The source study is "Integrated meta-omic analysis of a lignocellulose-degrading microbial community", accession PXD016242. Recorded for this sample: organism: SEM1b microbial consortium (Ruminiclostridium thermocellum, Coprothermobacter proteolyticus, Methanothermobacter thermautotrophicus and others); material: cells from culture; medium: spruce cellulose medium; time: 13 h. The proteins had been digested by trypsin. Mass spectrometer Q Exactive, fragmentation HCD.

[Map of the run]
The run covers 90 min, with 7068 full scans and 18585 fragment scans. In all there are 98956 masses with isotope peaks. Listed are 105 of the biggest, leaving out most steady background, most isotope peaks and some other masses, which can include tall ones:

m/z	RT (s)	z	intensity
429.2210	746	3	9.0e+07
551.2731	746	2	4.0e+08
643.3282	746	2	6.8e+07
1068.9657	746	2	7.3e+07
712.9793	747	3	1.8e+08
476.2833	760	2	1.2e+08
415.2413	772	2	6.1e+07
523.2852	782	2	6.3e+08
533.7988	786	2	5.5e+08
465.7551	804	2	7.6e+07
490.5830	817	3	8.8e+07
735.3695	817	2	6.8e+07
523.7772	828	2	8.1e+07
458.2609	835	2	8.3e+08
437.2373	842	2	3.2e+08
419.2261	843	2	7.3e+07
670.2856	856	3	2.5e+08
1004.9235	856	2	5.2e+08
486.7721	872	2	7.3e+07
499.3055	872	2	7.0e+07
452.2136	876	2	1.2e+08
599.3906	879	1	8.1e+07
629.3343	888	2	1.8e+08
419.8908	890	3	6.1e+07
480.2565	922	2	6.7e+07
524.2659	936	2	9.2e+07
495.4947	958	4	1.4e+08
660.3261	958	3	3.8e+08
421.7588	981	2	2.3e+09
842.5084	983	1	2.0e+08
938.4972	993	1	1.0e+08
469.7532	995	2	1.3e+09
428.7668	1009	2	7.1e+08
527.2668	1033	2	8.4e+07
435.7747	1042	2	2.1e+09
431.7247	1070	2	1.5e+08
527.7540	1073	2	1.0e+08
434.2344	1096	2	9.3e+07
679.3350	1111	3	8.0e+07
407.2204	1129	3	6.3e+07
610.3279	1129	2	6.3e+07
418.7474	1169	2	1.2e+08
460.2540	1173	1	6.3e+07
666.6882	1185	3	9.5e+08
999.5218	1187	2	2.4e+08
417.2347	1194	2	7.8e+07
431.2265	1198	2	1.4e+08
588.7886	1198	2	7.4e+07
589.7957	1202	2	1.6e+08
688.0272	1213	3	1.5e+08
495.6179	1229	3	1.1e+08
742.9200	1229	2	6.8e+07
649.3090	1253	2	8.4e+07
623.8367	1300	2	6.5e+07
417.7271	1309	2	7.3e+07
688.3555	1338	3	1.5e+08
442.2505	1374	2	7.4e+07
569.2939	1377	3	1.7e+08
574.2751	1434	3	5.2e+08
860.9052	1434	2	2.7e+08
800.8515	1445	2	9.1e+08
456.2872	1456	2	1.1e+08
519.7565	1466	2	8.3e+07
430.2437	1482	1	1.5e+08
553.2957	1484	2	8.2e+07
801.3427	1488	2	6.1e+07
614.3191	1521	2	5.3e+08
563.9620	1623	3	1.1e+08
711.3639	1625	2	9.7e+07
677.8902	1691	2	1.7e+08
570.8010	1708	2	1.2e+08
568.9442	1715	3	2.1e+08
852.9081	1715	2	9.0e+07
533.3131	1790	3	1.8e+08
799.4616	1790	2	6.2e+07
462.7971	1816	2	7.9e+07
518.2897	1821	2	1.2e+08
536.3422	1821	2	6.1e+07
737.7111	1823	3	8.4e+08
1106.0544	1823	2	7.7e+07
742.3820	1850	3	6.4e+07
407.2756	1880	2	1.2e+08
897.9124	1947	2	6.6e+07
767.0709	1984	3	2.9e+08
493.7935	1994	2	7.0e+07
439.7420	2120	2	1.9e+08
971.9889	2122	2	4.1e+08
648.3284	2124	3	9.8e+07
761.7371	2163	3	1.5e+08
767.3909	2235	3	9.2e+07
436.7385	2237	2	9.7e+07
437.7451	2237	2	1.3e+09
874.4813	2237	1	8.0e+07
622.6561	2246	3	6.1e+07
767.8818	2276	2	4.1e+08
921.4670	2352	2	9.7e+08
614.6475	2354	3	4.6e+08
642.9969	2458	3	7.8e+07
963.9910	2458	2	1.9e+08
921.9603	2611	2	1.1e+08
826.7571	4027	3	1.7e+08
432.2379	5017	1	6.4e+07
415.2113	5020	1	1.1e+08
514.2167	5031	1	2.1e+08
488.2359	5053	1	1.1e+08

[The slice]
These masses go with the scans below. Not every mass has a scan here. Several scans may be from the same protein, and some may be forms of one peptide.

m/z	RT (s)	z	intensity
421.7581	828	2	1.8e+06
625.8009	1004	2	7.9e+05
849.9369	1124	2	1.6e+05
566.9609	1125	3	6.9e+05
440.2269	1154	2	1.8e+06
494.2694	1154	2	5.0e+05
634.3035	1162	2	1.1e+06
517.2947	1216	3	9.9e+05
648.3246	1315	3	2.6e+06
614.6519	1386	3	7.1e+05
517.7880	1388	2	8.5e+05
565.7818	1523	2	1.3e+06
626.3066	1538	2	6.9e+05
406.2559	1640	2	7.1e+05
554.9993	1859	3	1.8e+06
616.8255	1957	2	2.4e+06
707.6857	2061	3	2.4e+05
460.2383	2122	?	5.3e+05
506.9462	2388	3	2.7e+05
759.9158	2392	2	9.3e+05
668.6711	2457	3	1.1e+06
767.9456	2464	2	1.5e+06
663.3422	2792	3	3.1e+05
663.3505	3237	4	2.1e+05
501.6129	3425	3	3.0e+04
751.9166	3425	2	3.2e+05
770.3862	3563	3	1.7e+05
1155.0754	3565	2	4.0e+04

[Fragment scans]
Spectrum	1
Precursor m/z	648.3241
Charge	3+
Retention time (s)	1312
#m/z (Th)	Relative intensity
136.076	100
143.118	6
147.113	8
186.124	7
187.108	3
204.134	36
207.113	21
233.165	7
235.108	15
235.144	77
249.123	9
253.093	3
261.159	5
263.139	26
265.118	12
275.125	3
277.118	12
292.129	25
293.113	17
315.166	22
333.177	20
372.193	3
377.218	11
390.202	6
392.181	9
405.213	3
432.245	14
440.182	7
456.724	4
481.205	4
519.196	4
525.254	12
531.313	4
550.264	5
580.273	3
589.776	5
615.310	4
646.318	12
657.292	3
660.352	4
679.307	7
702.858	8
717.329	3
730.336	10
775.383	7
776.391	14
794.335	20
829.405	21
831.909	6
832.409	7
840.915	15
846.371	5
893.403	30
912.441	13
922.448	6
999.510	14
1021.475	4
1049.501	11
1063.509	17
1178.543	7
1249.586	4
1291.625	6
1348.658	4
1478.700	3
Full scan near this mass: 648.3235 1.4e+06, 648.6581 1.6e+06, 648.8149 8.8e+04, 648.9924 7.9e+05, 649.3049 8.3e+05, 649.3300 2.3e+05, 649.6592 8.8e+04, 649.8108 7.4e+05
Possible identities:
1) VYEFILEHHDEVVEGK (confident)
Fragment matches: imm. Y 136.076, y1 147.113, y2-18 186.124, y2-17 187.108, y2 204.134, internal-FI-28 233.165, a2 235.144, internal-EF-28 249.123, internal-HD 253.093, internal-FI 261.159, b2 263.139, internal-YE-28 265.118, internal-HH 275.125, internal-EF 277.118, internal-YE 293.113, y3-18 315.166, y3 333.177, internal-EFI-18 372.193, internal-EFI 390.202, b3 392.181, y4 432.245, internal-YEF 440.182, y8^2 456.724, internal-HDEV 481.205, internal-EHHD 519.196, y9^2 525.254, y5 531.313, y10^2 589.776, y11^2 646.318, y6 660.352, y12^2 702.858, y7 775.383, y13^2 776.391, y14-18^2 831.909, y14-17^2 832.409, y14^2 840.915, y8 912.441, y15^2 922.448, y9 1049.501, y10 1178.543, y11 1291.625
Probably mixed in: AYGIVDEVM[+15.9949]ER/2 at m/z 649.31, with b2 235.108, b3 292.129, b4 405.213, y4 550.264, y5 679.307, y6 794.335, y7 893.403, y9 1063.509

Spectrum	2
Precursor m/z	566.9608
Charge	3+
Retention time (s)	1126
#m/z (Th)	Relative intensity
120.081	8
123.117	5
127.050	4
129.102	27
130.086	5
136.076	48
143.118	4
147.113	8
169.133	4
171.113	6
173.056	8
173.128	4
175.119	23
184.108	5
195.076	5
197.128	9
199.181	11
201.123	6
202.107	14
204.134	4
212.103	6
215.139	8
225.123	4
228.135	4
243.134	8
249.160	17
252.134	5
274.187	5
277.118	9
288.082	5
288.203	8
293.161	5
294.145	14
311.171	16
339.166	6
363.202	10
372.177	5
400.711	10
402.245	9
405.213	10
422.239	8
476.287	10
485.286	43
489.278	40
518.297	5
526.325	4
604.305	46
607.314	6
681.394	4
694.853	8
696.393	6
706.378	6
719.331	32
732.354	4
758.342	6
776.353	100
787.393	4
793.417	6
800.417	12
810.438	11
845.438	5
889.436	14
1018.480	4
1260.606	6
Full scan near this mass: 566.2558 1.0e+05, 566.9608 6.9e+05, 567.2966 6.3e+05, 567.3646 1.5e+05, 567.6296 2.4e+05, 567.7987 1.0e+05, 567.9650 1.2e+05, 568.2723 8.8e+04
Possible identities:
1) NPVKLEELGDDSNIR (confident)
Fragment matches: internal-LG-28 143.118, internal-PV-28 169.133, internal-LG 171.113, internal-GD 173.056, y1 175.119, a2 184.108, b2-17 195.076, internal-PV 197.128, b2 212.103, internal-LE-28 215.139, internal-LE-18 225.123, internal-NI 228.135, internal-LE 243.134, internal-GDD 288.082, y2 288.203, b3-18 293.161, b3-17 294.145, b3 311.171, internal-LEE 372.177, y3 402.245, b4-17 422.239, y4 489.278, y5 604.305, b6 681.394, y12^2 694.853, internal-PVKLEE 696.393, y6 719.331, y7-18 758.342, y7 776.353, b7 810.438, y8 889.436, y9 1018.480, y11 1260.606

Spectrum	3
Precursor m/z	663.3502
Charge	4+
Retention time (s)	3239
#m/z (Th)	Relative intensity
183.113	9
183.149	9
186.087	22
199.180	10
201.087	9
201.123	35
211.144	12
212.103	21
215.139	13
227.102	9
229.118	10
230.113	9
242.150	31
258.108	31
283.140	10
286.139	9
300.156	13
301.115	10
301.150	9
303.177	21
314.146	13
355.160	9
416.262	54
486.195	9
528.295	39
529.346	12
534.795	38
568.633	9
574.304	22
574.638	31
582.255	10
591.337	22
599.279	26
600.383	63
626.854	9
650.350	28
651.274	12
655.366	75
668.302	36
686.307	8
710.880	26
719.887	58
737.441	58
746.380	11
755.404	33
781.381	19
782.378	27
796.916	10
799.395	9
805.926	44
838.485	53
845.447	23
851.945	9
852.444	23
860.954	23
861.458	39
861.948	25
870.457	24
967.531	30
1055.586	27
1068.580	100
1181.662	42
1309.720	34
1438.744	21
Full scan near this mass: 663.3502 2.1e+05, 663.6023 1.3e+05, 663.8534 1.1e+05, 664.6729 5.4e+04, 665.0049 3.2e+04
Possible identities:
1) NAQDGISLIQTAEGALTETHAILQR (confident)
Fragment matches: internal-IS-18 183.113, b2 186.087, internal-AE 201.087, internal-IS 201.123, internal-QT-18 212.103, internal-LT 215.139, internal-QT 230.113, internal-IQ 242.150, internal-AEG 258.108, internal-QTA-18 283.140, internal-DGI 286.139, internal-QDG 301.115, internal-QTA 301.150, y2 303.177, b3 314.146, y3 416.262, b5 486.195, y4 529.346, y9^2 534.795, b6-17 582.255, y10^2 591.337, b6 599.279, y5 600.383, y11^2 626.854, y12^2 655.366, b7-18 668.302, b7 686.307, y13-18^2 710.880, y13^2 719.887, y6 737.441, y14^2 755.404, b8-18 781.381, y15-18^2 796.916, b8 799.395, y15^2 805.926, y7 838.485, y16-18^2 860.954, y16-18^2+i 861.458, y8 967.531, y9 1068.580, y10 1181.662, y12 1309.720

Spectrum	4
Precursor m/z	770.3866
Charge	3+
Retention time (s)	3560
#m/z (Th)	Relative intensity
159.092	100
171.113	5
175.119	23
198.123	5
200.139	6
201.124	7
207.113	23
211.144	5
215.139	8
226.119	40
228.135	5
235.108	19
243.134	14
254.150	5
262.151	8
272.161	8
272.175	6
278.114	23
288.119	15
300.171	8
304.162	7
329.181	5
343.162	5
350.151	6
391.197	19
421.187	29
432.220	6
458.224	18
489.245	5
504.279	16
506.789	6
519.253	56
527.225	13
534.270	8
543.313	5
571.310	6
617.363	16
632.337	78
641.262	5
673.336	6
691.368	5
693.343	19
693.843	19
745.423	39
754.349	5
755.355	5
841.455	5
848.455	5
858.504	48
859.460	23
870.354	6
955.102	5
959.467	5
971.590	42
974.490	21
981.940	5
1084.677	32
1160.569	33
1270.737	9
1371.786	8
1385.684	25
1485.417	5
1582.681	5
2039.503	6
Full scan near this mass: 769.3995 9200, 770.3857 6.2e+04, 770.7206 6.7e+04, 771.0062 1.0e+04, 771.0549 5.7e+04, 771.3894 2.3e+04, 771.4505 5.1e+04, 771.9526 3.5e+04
Possible identities:
1) AYWLYNLPQWDNILSQER (confident)
Fragment matches: imm. W 159.092, y1 175.119, internal-PQ-28 198.123, internal-NL-28 200.139, internal-LS 201.124, a2 207.113, internal-LP 211.144, internal-PQ 226.119, internal-NL 228.135, b2 235.108, internal-WL-28 272.175, internal-YN 278.114, internal-WL 300.171, y2 304.162, internal-LSQ 329.181, internal-DNI 343.162, internal-YW 350.151, internal-LYN 391.197, b3 421.187, y3 432.220, internal-LSQE 458.224, internal-LYNL 504.279, y4 519.253, internal-PQWD 527.225, b4 534.270, y5 632.337, y11^2 693.343, y11^2+i 693.843, y6 745.423, internal-PQWDNI 754.349, y7-18 841.455, y7 859.460, y8 974.490, y9 1160.569, y11 1385.684

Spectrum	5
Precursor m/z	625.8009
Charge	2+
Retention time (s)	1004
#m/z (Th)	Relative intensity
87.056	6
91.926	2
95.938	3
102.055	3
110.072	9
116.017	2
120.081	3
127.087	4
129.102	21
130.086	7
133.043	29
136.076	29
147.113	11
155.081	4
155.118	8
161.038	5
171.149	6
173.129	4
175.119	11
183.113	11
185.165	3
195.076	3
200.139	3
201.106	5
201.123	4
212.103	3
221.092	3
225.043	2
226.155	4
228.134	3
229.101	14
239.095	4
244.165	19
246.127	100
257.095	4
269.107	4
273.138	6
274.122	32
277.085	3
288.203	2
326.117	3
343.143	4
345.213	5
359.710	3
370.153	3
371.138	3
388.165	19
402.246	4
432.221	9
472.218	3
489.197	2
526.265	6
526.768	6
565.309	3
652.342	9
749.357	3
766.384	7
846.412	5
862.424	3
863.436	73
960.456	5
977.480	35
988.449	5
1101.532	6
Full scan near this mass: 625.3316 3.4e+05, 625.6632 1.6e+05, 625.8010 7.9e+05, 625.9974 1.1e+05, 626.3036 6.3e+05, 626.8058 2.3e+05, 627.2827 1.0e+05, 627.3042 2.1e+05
Possible identities:
1) C[+57.0215]LNPNSYNLR (confident)
Fragment matches: imm. N 87.056, a1 133.043, imm. Y 136.076, y1 175.119, internal-LN-28 200.139, internal-NP 212.103, internal-LN 228.134, a2 246.127, b2 274.122, y2 288.203, b3-18 370.153, b3-17 371.138, b3 388.165, y3 402.246, y7^2 432.221, y4 565.309, y5 652.342, y6-17 749.357, y6 766.384, y7-17 846.412, y7 863.436, y8-17 960.456, y8 977.480

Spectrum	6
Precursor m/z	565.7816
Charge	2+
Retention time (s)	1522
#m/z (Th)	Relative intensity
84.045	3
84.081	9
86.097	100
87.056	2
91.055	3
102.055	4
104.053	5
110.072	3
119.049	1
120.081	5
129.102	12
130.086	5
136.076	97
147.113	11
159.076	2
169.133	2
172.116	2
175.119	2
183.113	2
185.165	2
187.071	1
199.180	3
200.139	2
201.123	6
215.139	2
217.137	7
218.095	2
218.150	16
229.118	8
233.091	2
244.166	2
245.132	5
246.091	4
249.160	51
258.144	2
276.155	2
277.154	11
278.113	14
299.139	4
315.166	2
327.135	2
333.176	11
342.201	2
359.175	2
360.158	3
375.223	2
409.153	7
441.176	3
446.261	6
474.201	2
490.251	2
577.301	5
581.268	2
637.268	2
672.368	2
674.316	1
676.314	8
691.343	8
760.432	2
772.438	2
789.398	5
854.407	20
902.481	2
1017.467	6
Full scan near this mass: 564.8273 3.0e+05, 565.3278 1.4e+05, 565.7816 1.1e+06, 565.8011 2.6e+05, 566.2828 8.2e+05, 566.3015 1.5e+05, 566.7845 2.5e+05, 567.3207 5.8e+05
Possible identities:
1) LYYNMLDAK (confident)
Fragment matches: imm. K-17 84.081, imm. L/I 86.097, imm. N 87.056, imm. M 104.053, y1-18 129.102, y1-17 130.086, imm. Y 136.076, y1 147.113, internal-DA-28 159.076, internal-DA 187.071, y2-18 200.139, y2-17 201.123, internal-ML-28 217.137, internal-NM-28 218.095, y2 218.150, internal-ML 245.132, internal-NM 246.091, a2 249.160, b2 277.154, internal-YN 278.113, internal-YY-28 299.139, y3-18 315.166, internal-YY 327.135, y3 333.176, internal-NML 359.175, internal-MLD 360.158, internal-YNM 409.153, internal-YYN 441.176, y4 446.261, internal-NMLD 474.201, y5 577.301, y6-17 674.316, y6 691.343, y7 854.407, y8 1017.467
Probably mixed in: LDIIGEDVEK/2 at m/z 565.80, with b2 229.118, y2 276.155, b3 342.201, y3 375.223, y4 490.251, y6 676.314, y7 789.398, y8 902.481

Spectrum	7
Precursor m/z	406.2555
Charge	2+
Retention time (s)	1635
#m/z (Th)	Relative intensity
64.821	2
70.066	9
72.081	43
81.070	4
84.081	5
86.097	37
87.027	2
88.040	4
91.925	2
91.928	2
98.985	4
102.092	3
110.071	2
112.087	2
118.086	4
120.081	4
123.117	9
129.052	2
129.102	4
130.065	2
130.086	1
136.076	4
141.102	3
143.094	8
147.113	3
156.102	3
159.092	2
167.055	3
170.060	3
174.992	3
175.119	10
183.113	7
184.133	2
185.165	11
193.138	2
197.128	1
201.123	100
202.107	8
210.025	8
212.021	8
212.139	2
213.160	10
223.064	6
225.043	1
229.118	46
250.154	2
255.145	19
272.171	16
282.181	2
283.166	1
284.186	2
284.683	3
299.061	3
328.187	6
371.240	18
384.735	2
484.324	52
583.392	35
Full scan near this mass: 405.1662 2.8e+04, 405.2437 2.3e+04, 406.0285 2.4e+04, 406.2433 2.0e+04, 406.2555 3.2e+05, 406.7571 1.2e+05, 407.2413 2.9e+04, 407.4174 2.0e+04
Possible identities:
1) DLVLVPR (confident)
Fragment matches: imm. P 70.066, imm. V 72.081, imm. L/I 86.097, a1 88.040, imm. R-17 112.087, y1 175.119, internal-LV-28 185.165, internal-VP 197.128, a2 201.123, internal-LV 213.160, b2 229.118, y2-17 255.145, y2 272.171, b3 328.187, y3 371.240, y4 484.324, y5 583.392

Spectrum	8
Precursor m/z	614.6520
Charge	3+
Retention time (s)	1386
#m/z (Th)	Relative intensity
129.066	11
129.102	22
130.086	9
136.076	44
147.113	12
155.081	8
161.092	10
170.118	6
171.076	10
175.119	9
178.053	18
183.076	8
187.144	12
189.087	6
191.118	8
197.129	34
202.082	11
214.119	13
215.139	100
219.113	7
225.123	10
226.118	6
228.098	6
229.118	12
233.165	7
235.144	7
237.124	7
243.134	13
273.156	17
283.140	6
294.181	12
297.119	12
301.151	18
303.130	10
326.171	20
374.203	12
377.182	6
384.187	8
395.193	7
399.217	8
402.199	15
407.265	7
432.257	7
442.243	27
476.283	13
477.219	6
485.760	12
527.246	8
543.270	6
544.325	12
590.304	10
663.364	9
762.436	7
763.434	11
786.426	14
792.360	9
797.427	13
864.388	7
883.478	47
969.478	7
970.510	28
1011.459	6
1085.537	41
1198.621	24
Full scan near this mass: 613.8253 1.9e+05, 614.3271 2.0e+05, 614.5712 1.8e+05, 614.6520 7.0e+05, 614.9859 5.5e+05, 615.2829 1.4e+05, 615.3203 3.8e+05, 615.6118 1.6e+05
Possible identities:
1) EITSGGVIDSPGNAHLFK (confident)
Fragment matches: y1-18 129.102, y1-17 130.086, y1 147.113, internal-PG 155.081, internal-TS-28 161.092, internal-TS-18 171.076, internal-TS 189.087, internal-SGG 202.082, internal-GGV 214.119, a2 215.139, b2-18 225.123, internal-ID 229.118, b2 243.134, y2 294.181, internal-SGGV 301.151, internal-TSGG 303.130, b3-18 326.171, y3 407.265, y8^2 442.243, internal-PGNAH 477.219, y9^2 485.760, b6-18 527.246, y10^2 543.270, y4 544.325, internal-PGNAHL 590.304, y7 786.426, y8 883.478, y9 970.510, y10 1085.537, y11 1198.621

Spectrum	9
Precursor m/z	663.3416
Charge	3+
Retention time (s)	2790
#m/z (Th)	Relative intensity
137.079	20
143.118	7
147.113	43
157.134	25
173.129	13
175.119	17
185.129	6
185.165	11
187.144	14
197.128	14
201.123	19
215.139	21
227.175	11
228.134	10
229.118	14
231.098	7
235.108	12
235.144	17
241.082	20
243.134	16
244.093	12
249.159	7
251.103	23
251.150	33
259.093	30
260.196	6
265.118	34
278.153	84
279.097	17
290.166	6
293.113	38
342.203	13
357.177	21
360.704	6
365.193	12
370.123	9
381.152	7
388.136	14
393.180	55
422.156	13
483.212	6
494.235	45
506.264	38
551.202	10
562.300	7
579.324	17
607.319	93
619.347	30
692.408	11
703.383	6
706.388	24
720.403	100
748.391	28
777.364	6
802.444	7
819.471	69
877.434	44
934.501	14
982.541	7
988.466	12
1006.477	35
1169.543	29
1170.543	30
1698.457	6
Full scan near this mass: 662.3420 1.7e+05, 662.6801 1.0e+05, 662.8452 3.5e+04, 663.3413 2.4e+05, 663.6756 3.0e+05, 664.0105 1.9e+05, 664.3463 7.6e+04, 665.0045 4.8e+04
Possible identities:
1) LHNELLVYEEEILDMK (confident)
Fragment matches: y1 147.113, internal-LD-28 201.123, internal-EL-28 215.139, internal-LL 227.175, internal-LD 229.118, internal-EE-28 231.098, internal-EE-18 241.082, internal-EL 243.134, internal-NE 244.093, b2 251.150, internal-EE 259.093, internal-YE-28 265.118, y2 278.153, internal-YE 293.113, internal-ILD 342.203, internal-NEL 357.177, b6^2 360.704, b3 365.193, internal-EEE-18 370.123, internal-HNE 381.152, internal-EEE 388.136, y3 393.180, internal-YEE 422.156, b4 494.235, y4 506.264, internal-YEEE 551.202, a5 579.324, b5 607.319, y5 619.347, a6 692.408, b6-17 703.383, b6 720.403, y6 748.391, b7-17 802.444, b7 819.471, y7 877.434, b8 982.541, y8-18 988.466, y8 1006.477, y9 1169.543, y9+i 1170.543

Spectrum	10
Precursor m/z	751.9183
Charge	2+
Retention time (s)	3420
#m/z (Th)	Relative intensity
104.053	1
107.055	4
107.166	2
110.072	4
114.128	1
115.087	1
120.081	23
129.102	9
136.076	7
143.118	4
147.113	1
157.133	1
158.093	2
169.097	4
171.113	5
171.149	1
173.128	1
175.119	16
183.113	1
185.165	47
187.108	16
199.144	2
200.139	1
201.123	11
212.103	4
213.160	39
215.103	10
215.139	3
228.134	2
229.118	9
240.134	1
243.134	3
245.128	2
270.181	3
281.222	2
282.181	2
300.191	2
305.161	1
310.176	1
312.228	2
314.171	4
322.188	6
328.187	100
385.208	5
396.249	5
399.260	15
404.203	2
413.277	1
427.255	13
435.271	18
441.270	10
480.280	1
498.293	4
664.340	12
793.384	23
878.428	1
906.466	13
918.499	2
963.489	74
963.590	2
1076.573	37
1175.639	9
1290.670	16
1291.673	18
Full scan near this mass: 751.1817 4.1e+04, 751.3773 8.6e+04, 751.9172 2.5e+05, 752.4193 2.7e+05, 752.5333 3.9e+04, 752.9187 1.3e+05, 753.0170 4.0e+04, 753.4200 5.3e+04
Possible identities:
1) VLDVLGIENDLFR (confident)
Fragment matches: imm. F 120.081, internal-LG-28 143.118, y1-17 158.093, internal-LG 171.113, y1 175.119, a2 185.165, internal-DV-28 187.108, internal-LD-28 201.123, b2 213.160, internal-DV 215.103, internal-IE-28 215.139, internal-LD 229.118, internal-IE 243.134, internal-VLG 270.181, a3 300.191, y2-17 305.161, b3-18 310.176, y2 322.188, b3 328.187, internal-DVLG 385.208, a4 399.260, b4 427.255, y3 435.271, internal-LDVL 441.270, y5 664.340, y6 793.384, y7 906.466, y8 963.489, y9 1076.573, y10 1175.639, y11 1290.670, y11+i 1291.673

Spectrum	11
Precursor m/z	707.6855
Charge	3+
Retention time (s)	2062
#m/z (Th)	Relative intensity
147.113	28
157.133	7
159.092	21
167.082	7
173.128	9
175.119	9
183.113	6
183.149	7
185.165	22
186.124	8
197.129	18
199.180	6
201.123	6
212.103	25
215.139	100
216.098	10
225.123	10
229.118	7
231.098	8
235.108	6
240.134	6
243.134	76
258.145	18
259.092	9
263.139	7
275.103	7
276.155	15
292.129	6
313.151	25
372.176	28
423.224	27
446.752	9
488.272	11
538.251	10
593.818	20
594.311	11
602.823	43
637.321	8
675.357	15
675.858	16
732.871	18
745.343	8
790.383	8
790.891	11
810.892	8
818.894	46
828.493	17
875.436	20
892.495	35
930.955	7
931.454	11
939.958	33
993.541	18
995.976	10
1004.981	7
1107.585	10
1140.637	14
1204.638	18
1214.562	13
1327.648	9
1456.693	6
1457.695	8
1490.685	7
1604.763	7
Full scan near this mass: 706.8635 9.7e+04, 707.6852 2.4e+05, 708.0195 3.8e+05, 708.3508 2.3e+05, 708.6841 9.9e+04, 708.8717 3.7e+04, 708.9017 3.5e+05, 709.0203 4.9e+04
Possible identities:
1) LEELGDDSNIRLEVDFEK (confident)
Fragment matches: y1 147.113, internal-EV-28 201.123, a2 215.139, b2-18 225.123, internal-EV 229.118, internal-EE-28 231.098, b2 243.134, y2-18 258.145, internal-EE 259.092, y2 276.155, b3 372.176, y3 423.224, y4 538.251, y5 637.321, y11^2 675.357, y11^2+i 675.858, y12^2 732.871, y13^2 790.383, y13^2+i 790.891, y14^2 818.894, y15^2 875.436, y16-18^2 930.955, y16-18^2+i 931.454, y16^2 939.958

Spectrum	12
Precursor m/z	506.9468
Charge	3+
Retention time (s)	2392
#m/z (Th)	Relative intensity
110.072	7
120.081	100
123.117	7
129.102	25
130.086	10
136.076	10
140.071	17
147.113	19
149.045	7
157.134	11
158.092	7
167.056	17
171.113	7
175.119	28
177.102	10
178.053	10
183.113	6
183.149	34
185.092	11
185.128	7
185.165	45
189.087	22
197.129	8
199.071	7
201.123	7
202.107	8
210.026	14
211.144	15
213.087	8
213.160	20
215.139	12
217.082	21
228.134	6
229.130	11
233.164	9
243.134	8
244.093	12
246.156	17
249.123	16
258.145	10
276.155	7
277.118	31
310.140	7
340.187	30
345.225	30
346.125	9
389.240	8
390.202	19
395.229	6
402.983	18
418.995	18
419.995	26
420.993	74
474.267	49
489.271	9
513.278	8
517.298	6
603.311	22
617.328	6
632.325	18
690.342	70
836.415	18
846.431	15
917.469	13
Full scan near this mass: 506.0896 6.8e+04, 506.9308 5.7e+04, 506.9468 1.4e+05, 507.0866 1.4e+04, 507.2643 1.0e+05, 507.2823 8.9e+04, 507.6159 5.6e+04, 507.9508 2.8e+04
Possible identities:
1) VLFEIAGVSEEVAR (confident)
Fragment matches: imm. F 120.081, y1-17 158.092, y1 175.119, a2 185.165, b2 213.160, internal-AGV 228.134, y2-17 229.130, y2 246.156, y3 345.225, internal-SEE 346.125, internal-LFE 390.202, y4 474.267, b4 489.271, y5 603.311, y6 690.342, y8 846.431, y9 917.469

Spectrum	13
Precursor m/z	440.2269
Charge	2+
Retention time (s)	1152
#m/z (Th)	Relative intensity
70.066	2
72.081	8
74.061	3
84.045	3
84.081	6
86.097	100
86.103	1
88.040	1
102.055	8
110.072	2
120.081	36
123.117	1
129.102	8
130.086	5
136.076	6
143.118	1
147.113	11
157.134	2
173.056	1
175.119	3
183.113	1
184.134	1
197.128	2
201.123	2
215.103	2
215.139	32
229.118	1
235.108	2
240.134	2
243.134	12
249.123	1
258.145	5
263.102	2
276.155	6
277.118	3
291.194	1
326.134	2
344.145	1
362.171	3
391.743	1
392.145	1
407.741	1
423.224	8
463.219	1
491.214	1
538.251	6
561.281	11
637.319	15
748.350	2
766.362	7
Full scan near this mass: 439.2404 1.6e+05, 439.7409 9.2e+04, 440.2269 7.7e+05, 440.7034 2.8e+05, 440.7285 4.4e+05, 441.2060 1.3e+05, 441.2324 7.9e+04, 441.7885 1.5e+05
Against scan 11, the neutral mass is about 1241.60 Da lighter. Shared peaks include that scan's b2, y1, y2, y3, y4 and y5.
Possible identities:
1) LEVDFEK (confident)
Fragment matches: imm. V 72.081, imm. E-18 84.045, imm. K-17 84.081, imm. L/I 86.097, imm. D 88.040, imm. E 102.055, imm. F 120.081, y1-18 129.102, y1-17 130.086, y1 147.113, internal-EV-28 201.123, internal-VD 215.103, a2 215.139, internal-EV 229.118, internal-DF-28 235.108, b2 243.134, internal-FE-28 249.123, y2-18 258.145, internal-DF 263.102, y2 276.155, internal-FE 277.118, internal-EVD-18 326.134, internal-EVD 344.145, internal-VDF 362.171, internal-DFE 392.145, y3 423.224, internal-EVDF 491.214, y4 538.251, y5 637.319, y6-18 748.350, y6 766.362

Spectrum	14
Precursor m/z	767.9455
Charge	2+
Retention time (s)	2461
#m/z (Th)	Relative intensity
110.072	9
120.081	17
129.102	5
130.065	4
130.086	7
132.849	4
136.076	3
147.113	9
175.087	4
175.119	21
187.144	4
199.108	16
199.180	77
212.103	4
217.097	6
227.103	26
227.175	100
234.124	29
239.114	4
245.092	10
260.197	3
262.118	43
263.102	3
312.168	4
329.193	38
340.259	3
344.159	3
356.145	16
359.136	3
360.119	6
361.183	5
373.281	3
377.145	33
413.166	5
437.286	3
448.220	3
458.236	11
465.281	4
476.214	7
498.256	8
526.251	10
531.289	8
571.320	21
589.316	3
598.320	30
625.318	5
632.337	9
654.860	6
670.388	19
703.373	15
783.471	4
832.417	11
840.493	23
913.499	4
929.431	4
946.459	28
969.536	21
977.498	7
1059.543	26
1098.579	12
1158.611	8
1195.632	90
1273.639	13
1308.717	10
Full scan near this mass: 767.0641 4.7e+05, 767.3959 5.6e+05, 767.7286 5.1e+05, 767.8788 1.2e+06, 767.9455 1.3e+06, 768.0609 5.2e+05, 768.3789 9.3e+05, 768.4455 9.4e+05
Possible identities: unknown

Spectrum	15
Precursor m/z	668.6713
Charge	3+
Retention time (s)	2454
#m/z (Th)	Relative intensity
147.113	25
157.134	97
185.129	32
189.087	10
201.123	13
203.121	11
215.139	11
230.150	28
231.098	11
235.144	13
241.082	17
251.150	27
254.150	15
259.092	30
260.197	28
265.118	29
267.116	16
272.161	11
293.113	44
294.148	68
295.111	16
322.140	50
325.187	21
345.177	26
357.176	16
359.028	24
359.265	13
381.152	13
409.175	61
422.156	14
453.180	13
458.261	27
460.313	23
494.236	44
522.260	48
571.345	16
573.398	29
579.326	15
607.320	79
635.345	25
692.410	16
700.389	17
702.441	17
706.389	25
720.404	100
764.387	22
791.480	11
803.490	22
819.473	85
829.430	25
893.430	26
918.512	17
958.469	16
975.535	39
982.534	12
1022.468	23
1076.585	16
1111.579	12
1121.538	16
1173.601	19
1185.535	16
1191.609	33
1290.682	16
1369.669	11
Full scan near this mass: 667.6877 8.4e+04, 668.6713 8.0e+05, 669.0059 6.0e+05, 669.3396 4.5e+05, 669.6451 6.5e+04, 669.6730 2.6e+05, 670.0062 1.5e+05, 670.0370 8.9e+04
Compared with scan 9, this peptide measures about 15.99 Da heavier. The peaks in common include scan 9's b2, b4, b5, b6, b7, b8 and y1. Moved by the same mass: scan 9's y2 to 294.148, y3 to 409.175, y4 to 522.260, y5 to 635.345, y6 to 764.387.
Possible identities:
1) LHNELLVYEEEILDM[+15.9949]K (confident)
Fragment matches: y1 147.113, y2-64 230.150, b2 251.150, y2 294.148, y3-64 345.177, internal-NEL 357.176, internal-HNE 381.152, y3 409.175, internal-YEE 422.156, y4-64 458.261, b4 494.236, y4 522.260, y5-64 571.345, a5 579.326, b5 607.320, y5 635.345, a6 692.410, y6-64 700.389, b6 720.404, y6 764.387, a7 791.480, b7 819.473, y7-64 829.430, y7 893.430, y8-64 958.469, b8 982.534, y8 1022.468, b9 1111.579, y9-64 1121.538, y9 1185.535, b11 1369.669

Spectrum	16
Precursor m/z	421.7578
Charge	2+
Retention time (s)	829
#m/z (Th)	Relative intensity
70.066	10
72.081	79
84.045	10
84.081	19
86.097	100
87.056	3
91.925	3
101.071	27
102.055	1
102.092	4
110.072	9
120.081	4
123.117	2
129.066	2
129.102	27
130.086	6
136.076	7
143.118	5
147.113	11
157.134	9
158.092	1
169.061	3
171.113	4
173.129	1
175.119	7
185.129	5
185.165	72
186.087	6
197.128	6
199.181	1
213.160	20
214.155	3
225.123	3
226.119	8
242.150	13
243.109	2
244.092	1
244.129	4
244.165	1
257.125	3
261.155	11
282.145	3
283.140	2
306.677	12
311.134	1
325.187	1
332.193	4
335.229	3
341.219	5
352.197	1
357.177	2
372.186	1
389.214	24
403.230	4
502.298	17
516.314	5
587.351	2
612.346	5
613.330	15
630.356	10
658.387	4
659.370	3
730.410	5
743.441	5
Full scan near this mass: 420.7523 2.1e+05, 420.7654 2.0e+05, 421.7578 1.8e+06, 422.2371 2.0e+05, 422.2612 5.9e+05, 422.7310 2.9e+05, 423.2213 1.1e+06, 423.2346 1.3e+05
Possible identities:
1) VLQIGANK (confident)
Fragment matches: imm. V 72.081, imm. Q-17 84.045, imm. K-17 84.081, imm. L/I 86.097, imm. N 87.056, imm. Q 101.071, internal-GA 129.066, y1-18 129.102, y1-17 130.086, internal-IG-28 143.118, y1 147.113, internal-AN-28 158.092, internal-IG 171.113, a2 185.165, internal-AN 186.087, b2 213.160, internal-LQ-28 214.155, internal-LQ 242.150, internal-GAN 243.109, y2-17 244.129, y2 261.155, y3 332.193, b3 341.219, y4-17 372.186, y4 389.214, y5 502.298, y6-17 613.330, y6 630.356, y7 743.441

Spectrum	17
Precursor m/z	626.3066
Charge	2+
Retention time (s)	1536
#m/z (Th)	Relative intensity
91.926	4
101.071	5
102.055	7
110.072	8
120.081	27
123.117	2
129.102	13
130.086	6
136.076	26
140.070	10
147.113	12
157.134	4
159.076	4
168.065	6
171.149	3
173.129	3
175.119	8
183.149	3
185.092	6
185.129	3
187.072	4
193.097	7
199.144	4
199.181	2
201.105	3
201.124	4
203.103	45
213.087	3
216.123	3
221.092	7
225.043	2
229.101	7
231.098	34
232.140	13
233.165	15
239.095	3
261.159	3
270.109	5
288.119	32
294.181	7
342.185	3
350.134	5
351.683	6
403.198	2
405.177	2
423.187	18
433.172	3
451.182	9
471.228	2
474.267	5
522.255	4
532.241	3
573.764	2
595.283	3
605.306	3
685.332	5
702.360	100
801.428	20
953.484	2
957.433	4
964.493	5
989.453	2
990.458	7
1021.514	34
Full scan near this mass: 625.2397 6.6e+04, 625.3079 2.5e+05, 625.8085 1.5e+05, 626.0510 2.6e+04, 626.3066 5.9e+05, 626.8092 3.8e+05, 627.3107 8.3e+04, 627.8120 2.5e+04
Possible identities:
1) TEGYVPMLEGR (confident)
Fragment matches: imm. E 102.055, imm. Y 136.076, internal-EG-28 159.076, y1 175.119, internal-EG 187.072, internal-GY-28 193.097, internal-PM-28 201.105, a2 203.103, b2-18 213.087, internal-GY 221.092, internal-PM 229.101, b2 231.098, y2 232.140, b3-18 270.109, b3 288.119, internal-PML 342.185, internal-EGY 350.134, y6^2 351.683, a4 423.187, b4-18 433.172, b4 451.182, internal-PMLE 471.228, y4 474.267, b5-18 532.241, y5 605.306, y6-17 685.332, y6 702.360, y7 801.428, y8 964.493, y9 1021.514

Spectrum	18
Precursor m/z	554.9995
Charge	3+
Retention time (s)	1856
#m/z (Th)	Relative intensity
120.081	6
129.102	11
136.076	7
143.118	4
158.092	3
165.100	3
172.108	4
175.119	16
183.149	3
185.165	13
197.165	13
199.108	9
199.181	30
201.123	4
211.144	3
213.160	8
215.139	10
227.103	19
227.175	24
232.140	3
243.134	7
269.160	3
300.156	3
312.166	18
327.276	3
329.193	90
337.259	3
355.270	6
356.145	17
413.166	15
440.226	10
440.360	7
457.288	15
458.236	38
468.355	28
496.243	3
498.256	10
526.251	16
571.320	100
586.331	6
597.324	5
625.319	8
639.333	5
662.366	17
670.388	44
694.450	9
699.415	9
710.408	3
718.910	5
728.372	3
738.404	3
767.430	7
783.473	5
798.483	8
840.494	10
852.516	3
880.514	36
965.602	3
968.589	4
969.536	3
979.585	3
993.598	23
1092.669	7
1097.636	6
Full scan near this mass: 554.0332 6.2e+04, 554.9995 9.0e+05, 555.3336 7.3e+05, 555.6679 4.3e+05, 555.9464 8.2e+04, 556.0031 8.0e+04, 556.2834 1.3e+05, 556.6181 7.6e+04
Possible identities: no reliable match

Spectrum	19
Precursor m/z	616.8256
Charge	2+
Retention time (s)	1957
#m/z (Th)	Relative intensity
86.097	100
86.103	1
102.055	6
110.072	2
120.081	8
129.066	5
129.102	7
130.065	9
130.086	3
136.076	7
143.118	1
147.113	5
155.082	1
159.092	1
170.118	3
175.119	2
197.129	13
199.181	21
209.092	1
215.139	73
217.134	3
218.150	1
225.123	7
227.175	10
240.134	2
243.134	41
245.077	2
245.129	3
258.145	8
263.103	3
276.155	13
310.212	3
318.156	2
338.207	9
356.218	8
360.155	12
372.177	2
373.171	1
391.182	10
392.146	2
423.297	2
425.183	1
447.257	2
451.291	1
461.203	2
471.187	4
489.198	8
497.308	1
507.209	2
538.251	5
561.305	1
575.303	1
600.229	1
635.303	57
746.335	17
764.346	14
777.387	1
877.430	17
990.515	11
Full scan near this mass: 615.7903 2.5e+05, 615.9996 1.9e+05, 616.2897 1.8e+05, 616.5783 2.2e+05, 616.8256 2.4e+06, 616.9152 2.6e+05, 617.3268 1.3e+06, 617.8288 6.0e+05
Possible identities: none found

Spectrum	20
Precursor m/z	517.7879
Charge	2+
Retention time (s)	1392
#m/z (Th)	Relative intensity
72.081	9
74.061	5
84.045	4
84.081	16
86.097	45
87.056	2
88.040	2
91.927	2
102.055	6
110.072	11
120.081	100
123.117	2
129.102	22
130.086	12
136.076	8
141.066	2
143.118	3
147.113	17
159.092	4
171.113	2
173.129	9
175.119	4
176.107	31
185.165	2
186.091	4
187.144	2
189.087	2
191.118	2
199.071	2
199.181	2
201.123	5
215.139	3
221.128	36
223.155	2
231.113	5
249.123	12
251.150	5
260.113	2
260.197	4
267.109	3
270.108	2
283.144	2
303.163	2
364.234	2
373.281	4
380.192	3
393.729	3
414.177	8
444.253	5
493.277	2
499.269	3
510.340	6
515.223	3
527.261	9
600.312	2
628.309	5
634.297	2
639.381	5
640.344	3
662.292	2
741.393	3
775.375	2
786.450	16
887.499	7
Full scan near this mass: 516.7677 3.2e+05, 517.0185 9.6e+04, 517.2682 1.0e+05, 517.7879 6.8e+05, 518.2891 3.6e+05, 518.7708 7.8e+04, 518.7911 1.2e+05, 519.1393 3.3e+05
Possible identities:
1) FTFEHLIK (confident)
Fragment matches: imm. T 74.061, imm. E-18 84.045, imm. K-17 84.081, imm. L/I 86.097, imm. E 102.055, imm. H 110.072, imm. F 120.081, y1-18 129.102, y1-17 130.086, y1 147.113, a2 221.128, internal-HL-28 223.155, b2-18 231.113, b2 249.123, internal-HL 251.150, y2 260.197, internal-EH 267.109, internal-HLI 364.234, y3 373.281, internal-EHL 380.192, y6^2 393.729, internal-FEH 414.177, y7^2 444.253, internal-EHLI 493.277, y4 510.340, internal-TFEH 515.223, internal-FEHL 527.261, a5 634.297, y5 639.381, b5 662.292, b6 775.375, y6 786.450, y7 887.499

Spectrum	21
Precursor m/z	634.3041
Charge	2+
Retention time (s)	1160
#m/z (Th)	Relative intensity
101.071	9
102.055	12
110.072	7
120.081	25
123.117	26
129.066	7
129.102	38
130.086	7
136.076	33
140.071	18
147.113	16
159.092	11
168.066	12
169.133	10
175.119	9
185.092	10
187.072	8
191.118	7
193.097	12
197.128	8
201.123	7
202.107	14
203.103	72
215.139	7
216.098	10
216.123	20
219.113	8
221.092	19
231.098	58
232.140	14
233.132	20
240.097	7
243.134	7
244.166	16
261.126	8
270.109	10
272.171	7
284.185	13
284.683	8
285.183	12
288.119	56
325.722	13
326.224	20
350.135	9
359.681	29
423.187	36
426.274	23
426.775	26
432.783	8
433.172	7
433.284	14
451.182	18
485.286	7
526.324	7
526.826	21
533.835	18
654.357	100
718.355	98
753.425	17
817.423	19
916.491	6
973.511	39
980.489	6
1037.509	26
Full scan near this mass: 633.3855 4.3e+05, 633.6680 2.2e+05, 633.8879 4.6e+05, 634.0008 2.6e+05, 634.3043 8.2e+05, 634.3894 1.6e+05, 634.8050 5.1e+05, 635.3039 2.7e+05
Against scan 17, this peptide measures about 15.99 Da heavier. The peaks in common include that scan's b2, b3, b4, y1 and y2. Moved by the same mass, divided by the ion's charge: that scan's y6 to 718.355, y6^2 to 359.681, y7 to 817.423, y8 to 980.489, y9 to 1037.509.
Possible identities:
1) TEGYVPM[+15.9949]LEGR (confident)
Fragment matches: imm. E 102.055, imm. Y 136.076, y1 175.119, a2 203.103, b2 231.098, y2 232.140, b3-18 270.109, b3 288.119, internal-EGY 350.135, y6^2 359.681, a4 423.187, b4-18 433.172, b4 451.182, y6-64 654.357, y6 718.355, y7-64 753.425, y7 817.423, y8-64 916.491, y9-64 973.511, y8 980.489, y9 1037.509

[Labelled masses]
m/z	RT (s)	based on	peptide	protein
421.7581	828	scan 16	VLQIGANK	Flagellin (A3DHK9)
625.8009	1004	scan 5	C[+57.0215]LNPNSYNLR	dcd
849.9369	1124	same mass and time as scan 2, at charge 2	NPVKLEELGDDSNIR	SEC-C motif domain protein (A3DBH2)
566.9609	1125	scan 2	NPVKLEELGDDSNIR	SEC-C motif domain protein (A3DBH2)
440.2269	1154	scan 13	LEVDFEK	SEC-C motif domain protein (A3DBH2)
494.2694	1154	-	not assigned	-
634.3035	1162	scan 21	TEGYVPM[+15.9949]LEGR	dcd
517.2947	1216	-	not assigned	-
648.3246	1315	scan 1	VYEFILEHHDEVVEGK	SEC-C motif domain protein (A3DBH2)
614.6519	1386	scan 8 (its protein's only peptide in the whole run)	EITSGGVIDSPGNAHLFK	Pyruvate ferredoxin/flavodoxin oxidoreductase, delta subunit (A3DI14) (rests on one peptide)
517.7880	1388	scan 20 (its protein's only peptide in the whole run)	FTFEHLIK	Binding-protein-dependent transport systems inner membrane component (A3DDF5) (rests on one peptide)
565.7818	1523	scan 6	LYYNMLDAK	SEC-C motif domain protein (A3DBH2)
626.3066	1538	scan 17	TEGYVPMLEGR	dcd
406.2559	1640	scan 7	DLVLVPR	ubiX
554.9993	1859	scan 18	not assigned	-
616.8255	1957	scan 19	not assigned	-
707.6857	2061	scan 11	LEELGDDSNIRLEVDFEK	SEC-C motif domain protein (A3DBH2)
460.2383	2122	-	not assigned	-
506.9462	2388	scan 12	VLFEIAGVSEEVAR	rplP
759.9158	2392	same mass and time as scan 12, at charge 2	VLFEIAGVSEEVAR	rplP
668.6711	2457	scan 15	LHNELLVYEEEILDM[+15.9949]K	dcd
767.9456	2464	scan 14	not assigned	-
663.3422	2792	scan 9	LHNELLVYEEEILDMK	dcd
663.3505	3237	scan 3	NAQDGISLIQTAEGALTETHAILQR	Flagellin (A3DHK9)
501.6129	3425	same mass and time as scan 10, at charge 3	VLDVLGIENDLFR	ubiX
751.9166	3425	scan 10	VLDVLGIENDLFR	ubiX
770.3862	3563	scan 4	AYWLYNLPQWDNILSQER	SEC-C motif domain protein (A3DBH2)
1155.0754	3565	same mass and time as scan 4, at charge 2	AYWLYNLPQWDNILSQER	SEC-C motif domain protein (A3DBH2)

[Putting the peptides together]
- Scans 1, 2, 4, 6, 11 and 13: 6 peptides of SEC-C motif domain protein (Cthe_0060, A3DBH2, Acetivibrio thermocellus). These scans cover residues 37-52 and 80-128 of its 167 residues.
- Scans 3 and 16: 2 peptides of Flagellin (Cthe_2236, A3DHK9, Acetivibrio thermocellus). These scans cover residues 65-89 and 144-151 of its 272 residues.
- Scans 5, 9, 15, 17 and 21: 3 peptides of dCTP deaminase, dUMP-forming (dcd, L7VGK5, Thermoclostridium stercorarium). These scans cover residues 26-51 and 84-94 of its 175 residues.
- Scans 7 and 10: 2 peptides of Flavin prenyltransferase UbiX (ubiX, O26250, Methanothermobacter thermautotrophicus). These scans cover residues 119-125 and 172-184 of its 191 residues.